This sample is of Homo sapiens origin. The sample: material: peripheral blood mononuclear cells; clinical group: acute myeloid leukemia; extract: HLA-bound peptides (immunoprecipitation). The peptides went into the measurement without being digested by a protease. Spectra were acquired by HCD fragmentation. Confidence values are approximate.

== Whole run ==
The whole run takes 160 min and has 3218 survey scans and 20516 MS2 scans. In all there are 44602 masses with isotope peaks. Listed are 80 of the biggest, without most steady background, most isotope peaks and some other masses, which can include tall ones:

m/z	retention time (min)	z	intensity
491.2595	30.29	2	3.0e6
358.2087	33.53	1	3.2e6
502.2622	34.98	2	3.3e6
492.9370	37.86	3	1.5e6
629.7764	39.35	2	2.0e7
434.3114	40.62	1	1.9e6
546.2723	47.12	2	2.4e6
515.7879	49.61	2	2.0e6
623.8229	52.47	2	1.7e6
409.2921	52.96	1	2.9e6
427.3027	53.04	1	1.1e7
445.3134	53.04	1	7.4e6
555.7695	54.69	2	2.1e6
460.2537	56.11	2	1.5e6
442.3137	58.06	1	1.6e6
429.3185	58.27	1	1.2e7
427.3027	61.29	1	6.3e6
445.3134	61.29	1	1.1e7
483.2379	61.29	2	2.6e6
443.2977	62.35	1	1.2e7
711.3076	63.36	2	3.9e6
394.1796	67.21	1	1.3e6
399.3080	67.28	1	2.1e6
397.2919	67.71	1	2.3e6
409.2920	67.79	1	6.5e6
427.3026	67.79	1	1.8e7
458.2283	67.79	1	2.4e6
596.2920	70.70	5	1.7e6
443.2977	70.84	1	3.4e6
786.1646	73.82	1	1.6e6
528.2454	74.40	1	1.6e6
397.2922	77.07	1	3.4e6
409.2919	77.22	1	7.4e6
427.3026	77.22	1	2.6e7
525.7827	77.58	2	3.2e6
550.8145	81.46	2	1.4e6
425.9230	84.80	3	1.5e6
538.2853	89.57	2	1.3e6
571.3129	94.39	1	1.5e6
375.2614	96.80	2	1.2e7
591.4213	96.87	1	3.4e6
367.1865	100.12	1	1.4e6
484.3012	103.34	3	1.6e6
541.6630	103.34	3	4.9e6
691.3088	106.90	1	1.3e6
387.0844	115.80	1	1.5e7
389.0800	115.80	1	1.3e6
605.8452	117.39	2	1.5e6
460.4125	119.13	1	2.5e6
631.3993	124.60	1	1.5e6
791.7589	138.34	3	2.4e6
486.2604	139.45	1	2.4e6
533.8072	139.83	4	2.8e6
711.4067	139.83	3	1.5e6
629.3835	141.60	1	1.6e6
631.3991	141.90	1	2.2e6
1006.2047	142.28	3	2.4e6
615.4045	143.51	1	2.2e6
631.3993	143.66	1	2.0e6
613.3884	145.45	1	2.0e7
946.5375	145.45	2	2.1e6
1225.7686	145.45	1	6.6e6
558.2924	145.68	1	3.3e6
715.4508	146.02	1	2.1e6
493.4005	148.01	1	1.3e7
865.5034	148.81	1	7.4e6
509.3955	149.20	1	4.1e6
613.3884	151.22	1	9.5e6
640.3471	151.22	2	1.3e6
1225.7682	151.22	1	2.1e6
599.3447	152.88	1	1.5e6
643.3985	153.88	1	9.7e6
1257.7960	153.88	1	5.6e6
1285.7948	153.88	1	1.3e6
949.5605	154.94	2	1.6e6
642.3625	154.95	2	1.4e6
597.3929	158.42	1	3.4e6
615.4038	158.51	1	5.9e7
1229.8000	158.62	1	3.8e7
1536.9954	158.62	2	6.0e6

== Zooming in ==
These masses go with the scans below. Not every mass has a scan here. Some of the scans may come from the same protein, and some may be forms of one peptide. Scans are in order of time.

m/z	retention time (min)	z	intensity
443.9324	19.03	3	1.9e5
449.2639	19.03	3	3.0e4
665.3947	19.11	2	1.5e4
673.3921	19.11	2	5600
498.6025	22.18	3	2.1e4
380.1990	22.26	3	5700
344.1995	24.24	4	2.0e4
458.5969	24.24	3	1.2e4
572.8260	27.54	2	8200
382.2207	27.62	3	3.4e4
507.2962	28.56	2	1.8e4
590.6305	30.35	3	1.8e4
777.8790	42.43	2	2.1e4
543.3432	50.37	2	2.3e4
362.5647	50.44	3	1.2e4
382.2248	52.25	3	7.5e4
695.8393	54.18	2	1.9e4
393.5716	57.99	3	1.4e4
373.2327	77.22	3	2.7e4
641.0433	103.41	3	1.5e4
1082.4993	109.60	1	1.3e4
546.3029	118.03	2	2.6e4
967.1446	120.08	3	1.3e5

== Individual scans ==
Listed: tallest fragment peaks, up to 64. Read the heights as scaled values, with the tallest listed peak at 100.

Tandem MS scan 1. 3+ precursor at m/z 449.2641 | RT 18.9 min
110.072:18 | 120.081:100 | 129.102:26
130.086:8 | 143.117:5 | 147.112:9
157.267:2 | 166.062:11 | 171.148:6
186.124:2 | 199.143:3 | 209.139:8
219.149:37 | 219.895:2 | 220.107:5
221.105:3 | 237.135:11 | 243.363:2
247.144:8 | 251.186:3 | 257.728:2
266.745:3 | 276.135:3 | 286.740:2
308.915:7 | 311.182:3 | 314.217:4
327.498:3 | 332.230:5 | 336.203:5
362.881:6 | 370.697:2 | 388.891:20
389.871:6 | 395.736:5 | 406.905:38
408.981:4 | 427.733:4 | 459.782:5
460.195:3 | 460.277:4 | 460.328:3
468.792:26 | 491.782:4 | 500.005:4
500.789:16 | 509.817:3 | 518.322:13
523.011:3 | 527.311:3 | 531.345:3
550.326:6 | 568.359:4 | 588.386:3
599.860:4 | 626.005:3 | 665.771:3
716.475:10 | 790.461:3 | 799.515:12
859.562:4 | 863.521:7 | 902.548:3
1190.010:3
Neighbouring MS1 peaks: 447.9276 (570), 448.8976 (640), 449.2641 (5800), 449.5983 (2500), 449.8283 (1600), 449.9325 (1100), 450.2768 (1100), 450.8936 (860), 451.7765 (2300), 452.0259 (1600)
Peptide call: FVVHM(ox)KQKGKK 0.99
Protein: Protein S100-A10 (S100A10, P60903)
Assigned peaks: imm. H = 110.072, imm. F = 120.081, y(1)-18 = 129.102, y(1)-17 = 130.086, y(1) = 147.112, internal VV-28 = 171.148, internal KG = 186.124, internal VV = 199.143, internal VH-28 = 209.139, a(2) = 219.149, internal VH = 237.135, b(2) = 247.144, y(3)-18 = 314.217, y(3) = 332.230, internal VVH = 336.203, b(6)-18^2 = 370.697, y(4) = 460.328, y(8)-64^2 = 468.792, y(8)^2 = 500.789, y(9)-64^2 = 518.322, y(9)^2 = 550.326, y(5) = 588.386, y(10)^2 = 599.860, y(6) = 716.475, y(7)-64 = 799.515, y(7) = 863.521

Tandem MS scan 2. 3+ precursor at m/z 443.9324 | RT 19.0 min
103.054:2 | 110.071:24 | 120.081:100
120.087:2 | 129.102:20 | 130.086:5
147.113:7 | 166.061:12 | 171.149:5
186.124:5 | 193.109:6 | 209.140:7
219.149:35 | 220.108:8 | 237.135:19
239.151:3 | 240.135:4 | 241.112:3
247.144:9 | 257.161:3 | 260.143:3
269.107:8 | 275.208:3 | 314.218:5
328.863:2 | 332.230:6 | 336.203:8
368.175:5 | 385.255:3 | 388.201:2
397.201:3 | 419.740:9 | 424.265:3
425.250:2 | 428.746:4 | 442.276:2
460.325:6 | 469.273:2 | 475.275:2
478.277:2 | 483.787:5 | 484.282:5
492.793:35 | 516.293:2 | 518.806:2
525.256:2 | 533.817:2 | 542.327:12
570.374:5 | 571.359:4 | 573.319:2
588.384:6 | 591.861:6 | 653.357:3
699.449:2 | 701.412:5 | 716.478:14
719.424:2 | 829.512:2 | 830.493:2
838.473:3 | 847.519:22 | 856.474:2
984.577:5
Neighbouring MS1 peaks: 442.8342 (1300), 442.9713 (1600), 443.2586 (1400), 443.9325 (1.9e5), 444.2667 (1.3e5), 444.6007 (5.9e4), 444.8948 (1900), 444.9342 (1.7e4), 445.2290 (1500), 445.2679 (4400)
Compared with scan 1, this peptide measures about 16.00 Da lighter. The peaks in common include that scan's b(2), y(1), y(3), y(4), y(5) and y(6). Moved by the same mass, divided by the ion's charge: that scan's y(7) to 847.519, y(8)^2 to 492.793, y(9)^2 to 542.327, y(10)^2 to 591.861.
Peptide call: FVVHMKQKGKK 0.99
Protein: Protein S100-A10 (S100A10, P60903)
Assigned peaks: imm. H = 110.071, imm. F = 120.081, y(1)-18 = 129.102, y(1)-17 = 130.086, y(1) = 147.113, internal KG = 186.124, internal VH-28 = 209.140, a(2) = 219.149, internal VH = 237.135, internal HM-28 = 241.112, b(2) = 247.144, internal KQ = 257.161, internal MK = 260.143, internal HM = 269.107, y(2) = 275.208, y(3)-18 = 314.218, y(8)^3 = 328.863, y(3) = 332.230, internal VVH = 336.203, internal VHM = 368.175, internal KQK = 385.255, internal MKQ = 388.201, internal HMK = 397.201, y(7)^2 = 424.265, internal KQKG = 442.276, y(4) = 460.325, y(8)-17^2 = 484.282, y(8)^2 = 492.793, internal MKQK = 516.293, y(9)-17^2 = 533.817, y(9)^2 = 542.327, y(5)-17 = 571.359, y(5) = 588.384, y(10)^2 = 591.861, y(6)-17 = 699.449, y(6) = 716.478, y(7)-17 = 830.493, y(7) = 847.519, y(8) = 984.577

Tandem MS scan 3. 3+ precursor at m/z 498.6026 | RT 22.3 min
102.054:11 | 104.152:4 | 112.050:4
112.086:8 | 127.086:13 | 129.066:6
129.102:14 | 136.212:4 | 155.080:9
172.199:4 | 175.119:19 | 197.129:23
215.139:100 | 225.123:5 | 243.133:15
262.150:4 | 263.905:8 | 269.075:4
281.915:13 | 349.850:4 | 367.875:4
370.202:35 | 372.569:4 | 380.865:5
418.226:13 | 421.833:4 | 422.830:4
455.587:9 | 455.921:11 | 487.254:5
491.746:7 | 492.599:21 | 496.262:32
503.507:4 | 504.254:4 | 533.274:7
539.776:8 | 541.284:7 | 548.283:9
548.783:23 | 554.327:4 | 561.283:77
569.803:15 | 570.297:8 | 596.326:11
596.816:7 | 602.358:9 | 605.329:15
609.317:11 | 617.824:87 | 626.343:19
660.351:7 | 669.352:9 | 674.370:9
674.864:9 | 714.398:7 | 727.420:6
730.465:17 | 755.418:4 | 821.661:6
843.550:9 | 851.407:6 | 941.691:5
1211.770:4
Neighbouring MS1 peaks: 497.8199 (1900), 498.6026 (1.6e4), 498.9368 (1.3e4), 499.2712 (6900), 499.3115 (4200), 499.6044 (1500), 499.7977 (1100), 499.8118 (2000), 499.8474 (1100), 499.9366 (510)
Peptide call: EIIGGRESRPHSR 0.99
Protein: Cathepsin G (CTSG, P08311)
Assigned peaks: a(1) = 102.054, imm. R-17 = 112.086, y(1) = 175.119, a(2) = 215.139, b(2)-18 = 225.123, b(2) = 243.133, y(2) = 262.150, y(6)^2 = 370.202, y(12)^3 = 455.587, y(12)^3 iso1 = 455.921, precursor-18^3 = 492.599, y(4) = 496.262, y(8)-17^2 = 504.254, b(10)-17^2 = 539.776, y(9)^2 = 541.284, y(10)-17^2 = 561.283, y(10)^2 = 569.803, y(11)-17^2 = 617.824, y(11)^2 = 626.343, b(12)^2 = 660.351, y(12)-17^2 = 674.370, b(7) = 755.418, y(7)-17 = 851.407

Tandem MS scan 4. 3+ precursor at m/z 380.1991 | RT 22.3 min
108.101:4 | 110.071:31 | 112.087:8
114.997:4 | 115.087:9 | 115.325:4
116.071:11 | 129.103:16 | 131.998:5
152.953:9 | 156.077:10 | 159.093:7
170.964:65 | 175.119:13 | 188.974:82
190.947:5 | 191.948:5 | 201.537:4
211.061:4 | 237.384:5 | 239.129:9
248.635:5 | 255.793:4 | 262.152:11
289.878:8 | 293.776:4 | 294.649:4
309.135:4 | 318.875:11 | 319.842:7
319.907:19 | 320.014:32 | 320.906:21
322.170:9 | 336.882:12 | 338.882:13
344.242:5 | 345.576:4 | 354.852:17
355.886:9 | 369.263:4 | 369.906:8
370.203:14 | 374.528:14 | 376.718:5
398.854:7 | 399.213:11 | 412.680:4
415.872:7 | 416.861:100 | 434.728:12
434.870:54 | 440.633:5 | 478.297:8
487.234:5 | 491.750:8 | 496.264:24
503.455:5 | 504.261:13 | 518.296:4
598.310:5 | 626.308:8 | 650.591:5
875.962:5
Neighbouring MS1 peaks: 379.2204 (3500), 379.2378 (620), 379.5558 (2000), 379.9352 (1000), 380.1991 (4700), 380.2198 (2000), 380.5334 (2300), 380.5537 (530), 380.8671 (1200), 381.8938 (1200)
Relative to scan 3, the neutral mass is about 355.21 Da lighter. Recurring here: that scan's y(1), y(2), y(4) and y(6)^2.
Peptide call: GGRESRPHSR 0.99
Protein: Cathepsin G (CTSG, P08311)
Assigned peaks: imm. H = 110.071, imm. R-17 = 112.087, y(1) = 175.119, y(4)^2 = 248.635, y(2) = 262.152, b(6)^2 = 322.170, y(6)^2 = 370.203, precursor-17^3 = 374.528, y(3) = 399.213, y(7)^2 = 434.728, b(5) = 487.234, y(4) = 496.264, y(8)-17^2 = 504.261, b(6)-17 = 626.308

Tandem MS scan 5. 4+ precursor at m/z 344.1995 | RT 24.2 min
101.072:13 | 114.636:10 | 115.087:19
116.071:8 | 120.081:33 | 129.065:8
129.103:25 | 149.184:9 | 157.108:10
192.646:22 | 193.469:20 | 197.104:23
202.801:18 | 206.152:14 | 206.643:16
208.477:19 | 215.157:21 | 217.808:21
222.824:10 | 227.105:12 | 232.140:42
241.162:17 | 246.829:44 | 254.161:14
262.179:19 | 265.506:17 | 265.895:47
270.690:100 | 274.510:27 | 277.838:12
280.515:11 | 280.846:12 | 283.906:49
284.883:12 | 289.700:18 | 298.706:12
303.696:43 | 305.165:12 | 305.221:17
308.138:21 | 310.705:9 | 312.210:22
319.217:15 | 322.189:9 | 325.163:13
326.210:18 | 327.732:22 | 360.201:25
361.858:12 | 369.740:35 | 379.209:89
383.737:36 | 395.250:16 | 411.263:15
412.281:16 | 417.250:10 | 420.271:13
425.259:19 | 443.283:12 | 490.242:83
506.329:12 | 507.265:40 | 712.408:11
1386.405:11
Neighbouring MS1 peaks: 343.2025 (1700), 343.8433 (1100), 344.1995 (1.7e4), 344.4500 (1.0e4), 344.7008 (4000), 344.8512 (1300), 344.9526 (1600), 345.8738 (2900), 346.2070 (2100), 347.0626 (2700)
Peptide call: RRVKPETQGRF 0.99
Protein: Sialic acid-binding Ig-like lectin 5 (SIGLEC5, O15389) (or a close relative)
Assigned peaks: imm. Q = 101.072, imm. F = 120.081, b(2)^2 = 157.108, b(3)^2 = 206.643, b(4)-17^2 = 262.179, b(4)^2 = 270.690, y(2)-17 = 305.165, b(5)-17^2 = 310.705, b(5)^2 = 319.217, y(2) = 322.189, y(3) = 379.209, b(6)^2 = 383.737, b(3)-17 = 395.250, b(3) = 412.281, b(7)-18^2 = 425.259, y(4)-17 = 490.242, y(4) = 507.265

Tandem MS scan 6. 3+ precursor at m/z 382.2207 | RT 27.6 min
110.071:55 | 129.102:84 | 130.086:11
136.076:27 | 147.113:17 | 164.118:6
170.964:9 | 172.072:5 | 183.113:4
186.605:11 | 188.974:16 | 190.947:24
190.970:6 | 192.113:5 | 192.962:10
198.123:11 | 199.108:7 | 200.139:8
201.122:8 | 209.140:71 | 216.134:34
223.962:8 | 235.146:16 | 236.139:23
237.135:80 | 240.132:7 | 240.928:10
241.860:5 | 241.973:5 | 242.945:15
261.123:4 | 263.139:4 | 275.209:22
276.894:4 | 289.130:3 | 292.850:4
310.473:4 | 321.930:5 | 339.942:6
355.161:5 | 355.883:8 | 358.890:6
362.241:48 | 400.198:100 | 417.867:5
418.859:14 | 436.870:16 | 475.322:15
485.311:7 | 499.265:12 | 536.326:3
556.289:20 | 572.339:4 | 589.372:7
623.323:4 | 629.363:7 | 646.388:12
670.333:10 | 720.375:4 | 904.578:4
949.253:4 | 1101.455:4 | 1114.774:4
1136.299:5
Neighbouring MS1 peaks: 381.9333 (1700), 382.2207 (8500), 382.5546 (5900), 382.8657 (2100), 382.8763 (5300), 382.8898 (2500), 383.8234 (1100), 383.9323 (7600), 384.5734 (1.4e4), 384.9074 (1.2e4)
Peptide call: HVYVGNISKK 0.99
Protein: Little elongation complex subunit 1 (ICE1, Q9Y2F5)
Assigned peaks: imm. H = 110.071, y(1)-18 = 129.102, y(1)-17 = 130.086, imm. Y = 136.076, y(1) = 147.113, internal GN = 172.072, internal IS-18 = 183.113, internal SK-18 = 198.123, internal IS = 201.122, a(2) = 209.140, internal SK = 216.134, internal VY-28 = 235.146, b(2) = 237.135, internal VY = 263.139, y(2) = 275.209, y(3) = 362.241, b(3) = 400.198, y(4) = 475.322, b(4) = 499.265, b(5) = 556.289, y(5)-17 = 572.339, y(5) = 589.372, y(6)-17 = 629.363, y(6) = 646.388, b(6) = 670.333

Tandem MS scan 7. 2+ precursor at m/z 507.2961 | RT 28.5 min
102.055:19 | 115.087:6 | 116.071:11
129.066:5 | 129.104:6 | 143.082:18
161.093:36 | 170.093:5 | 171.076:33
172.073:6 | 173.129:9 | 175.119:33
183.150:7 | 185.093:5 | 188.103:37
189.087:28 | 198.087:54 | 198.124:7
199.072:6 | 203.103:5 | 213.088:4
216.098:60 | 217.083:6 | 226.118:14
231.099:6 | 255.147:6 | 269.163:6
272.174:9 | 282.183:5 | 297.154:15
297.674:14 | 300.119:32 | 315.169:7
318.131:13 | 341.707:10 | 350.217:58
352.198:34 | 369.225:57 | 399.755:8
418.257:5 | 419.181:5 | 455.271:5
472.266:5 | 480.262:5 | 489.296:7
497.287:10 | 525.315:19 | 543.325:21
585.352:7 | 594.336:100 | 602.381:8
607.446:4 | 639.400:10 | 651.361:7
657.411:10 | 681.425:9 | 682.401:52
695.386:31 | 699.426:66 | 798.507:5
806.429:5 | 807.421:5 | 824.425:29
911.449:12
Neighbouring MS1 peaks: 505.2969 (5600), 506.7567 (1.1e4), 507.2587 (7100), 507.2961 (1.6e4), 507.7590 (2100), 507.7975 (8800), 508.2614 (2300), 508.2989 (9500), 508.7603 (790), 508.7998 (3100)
Peptide call: NTVPLASRR 0.99
Protein: Phosphatidylinositol-3,5-bisphosphate 3-phosphatase MTMR3 (MTMR3, Q13615)
Assigned peaks: y(1) = 175.119, a(2) = 188.103, b(2)-18 = 198.087, b(2)-17 = 199.072, b(2) = 216.098, internal PLA = 282.183, b(3)-18 = 297.154, b(3) = 315.169, y(6)-17^2 = 341.707, y(6)^2 = 350.217, y(7)^2 = 399.755, y(3) = 418.257, y(4)-17 = 472.266, y(4) = 489.296, b(5) = 525.315, y(5)-17 = 585.352, y(5) = 602.381, y(6)-18 = 681.425, y(6)-17 = 682.401, y(6) = 699.426, y(7) = 798.507
Another precursor seems to contribute: TSETPQPPR (2+), giving b(2) = 189.087, y(2) = 272.174, b(3) = 318.131, y(3) = 369.225, b(4) = 419.181, y(4) = 497.287, y(6) = 695.386

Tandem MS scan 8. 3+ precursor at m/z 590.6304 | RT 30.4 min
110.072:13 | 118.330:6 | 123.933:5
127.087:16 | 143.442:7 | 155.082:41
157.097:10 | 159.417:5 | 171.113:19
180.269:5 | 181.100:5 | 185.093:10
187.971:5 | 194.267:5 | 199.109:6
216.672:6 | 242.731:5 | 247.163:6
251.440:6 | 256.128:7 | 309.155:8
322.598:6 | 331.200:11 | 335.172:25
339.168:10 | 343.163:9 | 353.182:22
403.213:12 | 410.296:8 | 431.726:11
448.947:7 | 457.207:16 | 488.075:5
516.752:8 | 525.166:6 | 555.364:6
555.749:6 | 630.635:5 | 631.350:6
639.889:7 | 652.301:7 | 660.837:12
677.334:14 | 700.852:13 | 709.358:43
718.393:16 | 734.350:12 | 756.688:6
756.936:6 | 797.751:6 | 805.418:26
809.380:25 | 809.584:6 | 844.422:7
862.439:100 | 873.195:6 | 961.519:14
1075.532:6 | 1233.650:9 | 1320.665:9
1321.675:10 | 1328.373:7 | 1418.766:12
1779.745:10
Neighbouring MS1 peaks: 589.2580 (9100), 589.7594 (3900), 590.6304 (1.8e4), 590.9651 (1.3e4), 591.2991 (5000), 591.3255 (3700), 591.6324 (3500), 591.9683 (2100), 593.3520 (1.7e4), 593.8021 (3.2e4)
Peptide call: PGPTPSGTNVGSSGRSPSK 0.99
Protein: Protein transport protein Sec61 subunit beta (SEC61B, P60468)
Assigned peaks: a(2) = 127.087, b(2) = 155.082, y(3)-18^2 = 157.097, internal PT-28 = 171.113, internal PS = 185.093, internal PT = 199.109, internal GPT = 256.128, y(3) = 331.200, b(4)-18 = 335.172, internal TPSG = 343.163, b(4) = 353.182, y(8)^2 = 403.213, y(9)^2 = 431.726, internal PSGTN = 457.207, y(6) = 631.350, y(14)^2 = 660.837, b(8)-18 = 677.334, y(15)-17^2 = 700.852, y(15)^2 = 709.358, y(7) = 718.393, y(8) = 805.418, b(9) = 809.380, y(9)-18 = 844.422, y(9) = 862.439, y(10) = 961.519, y(11) = 1075.532, y(14) = 1320.665, y(14) iso1 = 1321.675

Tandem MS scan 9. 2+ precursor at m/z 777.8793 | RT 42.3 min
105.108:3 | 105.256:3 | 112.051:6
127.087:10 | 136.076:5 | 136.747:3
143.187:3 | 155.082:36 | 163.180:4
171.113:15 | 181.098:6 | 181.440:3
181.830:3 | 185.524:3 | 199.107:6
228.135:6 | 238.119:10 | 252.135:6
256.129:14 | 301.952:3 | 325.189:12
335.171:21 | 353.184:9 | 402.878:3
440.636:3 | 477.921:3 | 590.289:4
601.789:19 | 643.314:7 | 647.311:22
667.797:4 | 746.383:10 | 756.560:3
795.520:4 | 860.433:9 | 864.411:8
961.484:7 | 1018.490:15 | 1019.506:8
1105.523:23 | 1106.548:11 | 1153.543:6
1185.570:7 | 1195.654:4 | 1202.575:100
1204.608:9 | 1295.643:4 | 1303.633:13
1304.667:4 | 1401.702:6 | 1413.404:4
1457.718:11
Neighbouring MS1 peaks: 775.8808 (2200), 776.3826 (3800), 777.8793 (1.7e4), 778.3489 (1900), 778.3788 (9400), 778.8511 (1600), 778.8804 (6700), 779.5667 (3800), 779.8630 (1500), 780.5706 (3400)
Against scan 8, this peptide measures about 215.13 Da lighter. Recurring here: scan 8's b(2) and b(4). Moved by the same mass, divided by the ion's charge: scan 8's y(8) to 590.289 (y(6) here), y(9) to 647.311 (y(7) here), y(10) to 746.383 (y(8) here), y(14) to 1105.523 (y(12) here), y(15)^2 to 601.789 (y(13)^2 here).
Peptide call: PGPTPSGTNVGSSGRSP 0.99
Protein: Protein transport protein Sec61 subunit beta (SEC61B, P60468)
Assigned peaks: a(2) = 127.087, b(2) = 155.082, internal PT-28 = 171.113, internal PT-18 = 181.098, internal PT = 199.107, internal GPT-18 = 238.119, b(3) = 252.135, internal GPT = 256.129, a(4) = 325.189, b(4)-18 = 335.171, b(4) = 353.184, y(6) = 590.289, y(13)^2 = 601.789, y(14)-18^2 = 643.314, y(7) = 647.311, y(8) = 746.383, y(9) = 860.433, y(10) = 961.484, y(11) = 1018.490, y(12) = 1105.523, y(13)-17 = 1185.570, y(13) = 1202.575, y(14) = 1303.633, y(16) = 1457.718

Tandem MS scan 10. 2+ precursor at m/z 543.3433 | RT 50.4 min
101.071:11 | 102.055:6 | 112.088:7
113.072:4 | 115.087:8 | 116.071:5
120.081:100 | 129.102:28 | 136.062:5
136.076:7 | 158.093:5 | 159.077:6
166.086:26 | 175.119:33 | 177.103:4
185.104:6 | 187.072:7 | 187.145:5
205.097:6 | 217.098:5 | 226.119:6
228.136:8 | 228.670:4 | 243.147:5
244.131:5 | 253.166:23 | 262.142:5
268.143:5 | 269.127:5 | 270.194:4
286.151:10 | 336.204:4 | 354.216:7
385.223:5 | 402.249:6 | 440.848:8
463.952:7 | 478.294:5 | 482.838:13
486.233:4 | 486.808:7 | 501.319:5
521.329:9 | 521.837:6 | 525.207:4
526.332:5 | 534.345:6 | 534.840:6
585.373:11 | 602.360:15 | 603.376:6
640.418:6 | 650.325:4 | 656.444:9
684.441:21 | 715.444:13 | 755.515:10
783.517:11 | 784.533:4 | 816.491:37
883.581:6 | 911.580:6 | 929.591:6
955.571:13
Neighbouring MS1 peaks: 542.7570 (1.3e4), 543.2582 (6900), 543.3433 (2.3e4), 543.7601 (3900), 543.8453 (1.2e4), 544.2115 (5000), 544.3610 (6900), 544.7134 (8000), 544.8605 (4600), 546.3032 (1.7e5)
Peptide call: IRTITVVQR 0.99
Protein: Pre-mRNA-splicing factor RBM22 (RBM22, Q9NW64)
Assigned peaks: imm. Q = 101.071, imm. R-17 = 112.088, y(1)-17 = 158.093, y(1) = 175.119, b(2)-17 = 253.166, b(2) = 270.194, y(2)-17 = 286.151, b(3)-17 = 354.216, y(3)-17 = 385.223, y(3) = 402.249, y(8)-17^2 = 478.294, y(8)^2 = 486.808, y(4) = 501.319, precursor-18^2 = 534.345, precursor-17^2 = 534.840, b(5) = 585.373, y(5) = 602.360, a(6) = 656.444, b(6) = 684.441, y(6) = 715.444, a(7) = 755.515, b(7) = 783.517, y(7) = 816.491, a(8) = 883.581, b(8) = 911.580, y(8)-17 = 955.571

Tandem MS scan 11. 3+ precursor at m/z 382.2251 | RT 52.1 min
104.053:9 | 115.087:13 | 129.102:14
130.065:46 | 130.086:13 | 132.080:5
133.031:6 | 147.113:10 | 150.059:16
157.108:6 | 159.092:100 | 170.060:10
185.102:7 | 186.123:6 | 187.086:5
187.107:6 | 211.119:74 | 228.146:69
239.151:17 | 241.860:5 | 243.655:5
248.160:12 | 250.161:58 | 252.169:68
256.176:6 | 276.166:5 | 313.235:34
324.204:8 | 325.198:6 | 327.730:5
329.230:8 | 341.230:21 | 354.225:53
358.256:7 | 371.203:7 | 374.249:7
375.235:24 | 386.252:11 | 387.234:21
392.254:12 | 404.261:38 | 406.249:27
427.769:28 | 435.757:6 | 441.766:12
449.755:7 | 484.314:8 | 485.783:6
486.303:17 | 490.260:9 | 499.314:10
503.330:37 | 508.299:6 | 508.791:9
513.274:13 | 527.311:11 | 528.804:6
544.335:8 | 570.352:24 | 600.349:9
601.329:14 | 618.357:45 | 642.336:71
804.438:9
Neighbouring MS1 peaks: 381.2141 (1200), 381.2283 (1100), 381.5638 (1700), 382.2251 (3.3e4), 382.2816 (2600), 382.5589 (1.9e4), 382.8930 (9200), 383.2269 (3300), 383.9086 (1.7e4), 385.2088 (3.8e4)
Peptide call: ARIWDVRTK 0.99
Protein: Pleiotropic regulator 1 (PLRG1, O43660)
Assigned peaks: y(1)-18 = 129.102, y(1)-17 = 130.086, y(1) = 147.113, imm. W = 159.092, b(2)-17 = 211.119, b(2) = 228.146, y(4)-17^2 = 243.655, y(2) = 248.160, y(4)^2 = 252.169, internal VR = 256.176, a(3) = 313.235, b(3)-17 = 324.204, b(3) = 341.230, b(6)^2 = 371.203, y(3)-18 = 386.252, y(3)-17 = 387.234, y(3) = 404.261, y(4)-17 = 486.303, a(4) = 499.314, y(4) = 503.330, b(4) = 527.311, y(8)-17^2 = 528.804, y(5)-18 = 600.349, y(5)-17 = 601.329, y(5) = 618.357, b(5) = 642.336, y(6) = 804.438

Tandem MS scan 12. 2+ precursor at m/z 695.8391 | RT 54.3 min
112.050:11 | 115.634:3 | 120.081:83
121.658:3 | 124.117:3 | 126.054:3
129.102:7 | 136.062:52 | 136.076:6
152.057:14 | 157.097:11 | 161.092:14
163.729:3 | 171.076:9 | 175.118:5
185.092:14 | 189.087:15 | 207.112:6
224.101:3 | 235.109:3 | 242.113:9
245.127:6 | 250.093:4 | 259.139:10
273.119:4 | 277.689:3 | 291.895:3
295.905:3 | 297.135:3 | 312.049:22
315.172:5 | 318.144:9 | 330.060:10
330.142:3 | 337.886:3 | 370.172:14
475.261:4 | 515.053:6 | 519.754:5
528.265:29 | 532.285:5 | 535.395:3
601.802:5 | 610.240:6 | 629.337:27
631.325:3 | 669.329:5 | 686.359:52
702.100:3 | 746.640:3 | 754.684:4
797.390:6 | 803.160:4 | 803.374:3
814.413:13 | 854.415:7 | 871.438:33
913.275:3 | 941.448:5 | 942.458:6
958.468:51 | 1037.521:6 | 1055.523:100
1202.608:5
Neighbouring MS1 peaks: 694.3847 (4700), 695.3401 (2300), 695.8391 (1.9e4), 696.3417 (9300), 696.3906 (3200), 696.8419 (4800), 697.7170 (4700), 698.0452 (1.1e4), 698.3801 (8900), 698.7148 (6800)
Peptide call: TSFPSGQGPGGGVSR 0.99
Protein: PHD finger protein 1 (PHF1, O43189)
Assigned peaks: imm. F = 120.081, internal GV-28 = 129.102, internal GV = 157.097, a(2) = 161.092, b(2)-18 = 171.076, y(1) = 175.118, internal PS = 185.092, b(2) = 189.087, internal SF-28 = 207.112, internal PSG-18 = 224.101, internal SF = 235.109, internal PSG = 242.113, y(2)-17 = 245.127, internal SGQ = 273.119, y(7)^2 = 315.172, b(3)-18 = 318.144, internal SGQG = 330.142, internal PSGQ = 370.172, y(5) = 475.261, y(12)-17^2 = 519.754, y(12)^2 = 528.265, y(6) = 532.285, y(13)^2 = 601.802, y(7) = 629.337, y(8)-17 = 669.329, y(8) = 686.359, y(9)-17 = 797.390, y(9) = 814.413, y(10)-17 = 854.415, y(10) = 871.438, y(11)-17 = 941.448, y(11) = 958.468, y(12)-18 = 1037.521, y(12) = 1055.523

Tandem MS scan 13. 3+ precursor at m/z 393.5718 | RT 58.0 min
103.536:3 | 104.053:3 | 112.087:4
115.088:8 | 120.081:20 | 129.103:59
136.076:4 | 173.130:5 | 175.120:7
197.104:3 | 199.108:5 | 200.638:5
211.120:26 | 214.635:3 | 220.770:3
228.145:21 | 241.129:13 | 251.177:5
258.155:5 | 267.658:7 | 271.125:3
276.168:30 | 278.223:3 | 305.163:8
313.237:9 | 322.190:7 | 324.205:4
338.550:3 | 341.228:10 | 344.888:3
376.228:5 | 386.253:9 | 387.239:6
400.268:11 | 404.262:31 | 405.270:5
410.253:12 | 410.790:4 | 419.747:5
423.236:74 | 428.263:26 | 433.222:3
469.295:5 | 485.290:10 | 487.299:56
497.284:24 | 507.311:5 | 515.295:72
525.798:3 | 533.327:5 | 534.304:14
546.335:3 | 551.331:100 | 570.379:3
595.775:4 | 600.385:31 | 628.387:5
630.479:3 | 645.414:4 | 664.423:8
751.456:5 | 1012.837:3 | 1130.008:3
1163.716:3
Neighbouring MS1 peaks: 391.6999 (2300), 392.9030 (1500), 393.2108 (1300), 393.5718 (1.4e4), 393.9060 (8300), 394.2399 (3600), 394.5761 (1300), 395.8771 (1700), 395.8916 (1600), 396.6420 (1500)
Peptide call: ARLSSIKTRF 0.99
Protein: Proline-, glutamic acid- and leucine-rich protein 1 (PELP1, Q8IZL8)
Assigned peaks: imm. R-17 = 112.087, imm. F = 120.081, b(2)-17 = 211.120, b(4)^2 = 214.635, b(2) = 228.145, b(5)^2 = 258.155, y(4)-17^2 = 267.658, y(4)^2 = 276.168, y(2)-17 = 305.163, a(3) = 313.237, y(2) = 322.190, b(3)-17 = 324.205, b(3) = 341.228, y(6)^2 = 376.228, internal KTR = 386.253, a(4) = 400.268, b(4)-18 = 410.253, y(7)^2 = 419.747, y(3) = 423.236, b(4) = 428.263, a(5) = 487.299, b(5)-18 = 497.284, b(9)^2 = 507.311, b(5) = 515.295, y(4)-18 = 533.327, y(4)-17 = 534.304, y(4) = 551.331, a(6) = 600.385, b(6) = 628.387, y(5) = 664.423, y(6) = 751.456

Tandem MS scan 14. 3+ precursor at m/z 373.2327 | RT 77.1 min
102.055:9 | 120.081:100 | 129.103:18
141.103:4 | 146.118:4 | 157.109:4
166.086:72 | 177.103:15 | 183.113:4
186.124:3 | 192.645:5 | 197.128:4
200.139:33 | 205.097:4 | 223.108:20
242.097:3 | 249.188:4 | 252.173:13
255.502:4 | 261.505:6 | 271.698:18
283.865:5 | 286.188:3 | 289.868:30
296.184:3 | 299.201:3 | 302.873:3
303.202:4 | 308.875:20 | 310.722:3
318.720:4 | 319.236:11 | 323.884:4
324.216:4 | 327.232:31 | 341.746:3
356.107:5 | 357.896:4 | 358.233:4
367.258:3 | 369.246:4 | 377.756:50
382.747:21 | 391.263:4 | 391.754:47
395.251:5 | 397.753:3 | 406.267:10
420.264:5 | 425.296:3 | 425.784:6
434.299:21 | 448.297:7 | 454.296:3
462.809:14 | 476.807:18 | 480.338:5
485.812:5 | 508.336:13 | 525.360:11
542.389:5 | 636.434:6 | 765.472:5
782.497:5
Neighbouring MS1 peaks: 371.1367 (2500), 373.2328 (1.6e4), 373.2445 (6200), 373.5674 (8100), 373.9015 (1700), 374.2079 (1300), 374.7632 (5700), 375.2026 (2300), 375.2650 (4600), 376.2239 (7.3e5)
Peptide call: RRVLKELGF 0.99
Protein: Cyclin-L1 (CCNL1, Q9UK58) (or a close relative)
Assigned peaks: imm. E = 102.055, imm. F = 120.081, b(2)^2 = 157.109, y(1) = 166.086, y(2)-18 = 205.097, y(2) = 223.108, b(2)-17 = 296.184, b(5)-17^2 = 318.720, b(5)^2 = 327.232, b(6)-18^2 = 382.747, b(6)^2 = 391.754, b(3)-17 = 395.251, b(7)^2 = 448.297, b(8)^2 = 476.807, b(4)-17 = 508.336, b(4) = 525.360, b(5)-17 = 636.434, b(6)-17 = 765.472, b(6) = 782.497

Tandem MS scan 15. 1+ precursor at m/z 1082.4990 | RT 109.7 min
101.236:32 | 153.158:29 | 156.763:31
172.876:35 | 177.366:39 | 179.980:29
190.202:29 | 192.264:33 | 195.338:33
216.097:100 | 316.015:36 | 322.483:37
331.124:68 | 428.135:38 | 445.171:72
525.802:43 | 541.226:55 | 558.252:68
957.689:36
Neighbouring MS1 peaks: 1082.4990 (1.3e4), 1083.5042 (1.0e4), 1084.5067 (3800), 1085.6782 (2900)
Peptide call: NTDNLLTEY 0.98
Protein: Little elongation complex subunit 1 (ICE1, Q9Y2F5)
Assigned peaks: b(2) = 216.097, b(3) = 331.124, b(4)-17 = 428.135, b(4) = 445.171, b(5)-17 = 541.226, b(5) = 558.252

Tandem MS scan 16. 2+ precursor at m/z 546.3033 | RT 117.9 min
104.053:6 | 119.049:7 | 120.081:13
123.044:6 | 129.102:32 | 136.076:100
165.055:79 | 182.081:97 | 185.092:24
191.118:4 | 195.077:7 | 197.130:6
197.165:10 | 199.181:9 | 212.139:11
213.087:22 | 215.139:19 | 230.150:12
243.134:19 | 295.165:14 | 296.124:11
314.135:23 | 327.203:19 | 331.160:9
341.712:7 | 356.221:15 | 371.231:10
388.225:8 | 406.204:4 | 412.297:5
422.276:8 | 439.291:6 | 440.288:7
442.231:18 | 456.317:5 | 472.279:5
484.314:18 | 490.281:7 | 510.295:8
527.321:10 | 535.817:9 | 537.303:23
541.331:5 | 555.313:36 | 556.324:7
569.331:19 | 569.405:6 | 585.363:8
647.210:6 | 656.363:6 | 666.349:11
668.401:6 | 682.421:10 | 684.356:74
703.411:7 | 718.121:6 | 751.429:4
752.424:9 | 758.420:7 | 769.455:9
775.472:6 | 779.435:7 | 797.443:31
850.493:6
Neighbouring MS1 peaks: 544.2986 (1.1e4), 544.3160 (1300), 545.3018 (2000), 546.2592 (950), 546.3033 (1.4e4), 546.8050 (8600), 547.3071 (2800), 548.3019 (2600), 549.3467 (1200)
Peptide call: DPTKLELLY 0.99
Protein: Pre-mRNA-splicing factor SLU7 (SLU7, O95391)
Assigned peaks: imm. Y = 136.076, y(1) = 182.081, a(2) = 185.092, b(2)-18 = 195.077, internal TK-18 = 212.139, b(2) = 213.087, internal LE-28 = 215.139, internal TK = 230.150, internal LE = 243.134, y(2) = 295.165, b(3)-18 = 296.124, b(3) = 314.135, internal PTK = 327.203, internal LEL = 356.221, internal KLE = 371.231, internal PTKL = 440.288, b(4) = 442.231, internal TKLE = 472.279, internal KLEL = 484.314, a(5) = 527.321, b(5) = 555.313, internal PTKLE = 569.331, a(6) = 656.363, b(6)-18 = 666.349, b(6) = 684.356, b(7)-18 = 779.435, b(7) = 797.443

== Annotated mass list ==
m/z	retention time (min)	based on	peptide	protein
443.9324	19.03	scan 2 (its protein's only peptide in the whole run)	FVVHMKQKGKK	S100A10 (rests on one peptide)
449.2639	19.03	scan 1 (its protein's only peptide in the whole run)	FVVHM(ox)KQKGKK	S100A10 (rests on one peptide)
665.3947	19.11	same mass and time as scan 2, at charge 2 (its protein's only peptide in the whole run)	FVVHMKQKGKK	S100A10 (rests on one peptide)
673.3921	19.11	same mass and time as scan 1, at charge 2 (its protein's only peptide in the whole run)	FVVHM(ox)KQKGKK	S100A10 (rests on one peptide)
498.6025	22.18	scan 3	EIIGGRESRPHSR	CTSG
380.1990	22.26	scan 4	GGRESRPHSR	CTSG
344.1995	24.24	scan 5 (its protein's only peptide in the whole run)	RRVKPETQGRF	SIGLEC5 (or a close relative) (rests on one peptide)
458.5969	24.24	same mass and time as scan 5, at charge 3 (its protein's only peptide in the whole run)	RRVKPETQGRF	SIGLEC5 (or a close relative) (rests on one peptide)
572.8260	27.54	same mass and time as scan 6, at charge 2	HVYVGNISKK	ICE1
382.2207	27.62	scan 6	HVYVGNISKK	ICE1
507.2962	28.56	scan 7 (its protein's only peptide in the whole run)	NTVPLASRR	MTMR3 (rests on one peptide)
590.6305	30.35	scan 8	PGPTPSGTNVGSSGRSPSK	SEC61B
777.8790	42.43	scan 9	PGPTPSGTNVGSSGRSP	SEC61B
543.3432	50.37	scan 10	IRTITVVQR	RBM22
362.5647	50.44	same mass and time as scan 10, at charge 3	IRTITVVQR	RBM22
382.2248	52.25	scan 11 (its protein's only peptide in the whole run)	ARIWDVRTK	PLRG1 (rests on one peptide)
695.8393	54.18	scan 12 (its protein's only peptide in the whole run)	TSFPSGQGPGGGVSR	PHF1 (rests on one peptide)
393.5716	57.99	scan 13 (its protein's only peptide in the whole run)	ARLSSIKTRF	PELP1 (rests on one peptide)
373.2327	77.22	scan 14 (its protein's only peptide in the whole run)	RRVLKELGF	CCNL1 (or a close relative) (rests on one peptide)
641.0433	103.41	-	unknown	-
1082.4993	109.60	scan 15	NTDNLLTEY	ICE1
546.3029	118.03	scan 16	DPTKLELLY	SLU7
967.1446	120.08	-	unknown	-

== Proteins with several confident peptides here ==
- Scans 3 and 4: 2 peptides of Cathepsin G (CTSG, P08311). These scans cover residues 20-32 of its 255 residues.
- Scans 6 and 15: 2 peptides of Little elongation complex subunit 1 (ICE1, Q9Y2F5). These scans cover residues 46-54 and 1936-1945 of its 2266 residues.
- Scans 8 and 9: 2 peptides of Protein transport protein Sec61 subunit beta (SEC61B, P60468). These scans cover residues 2-20 of its 96 residues.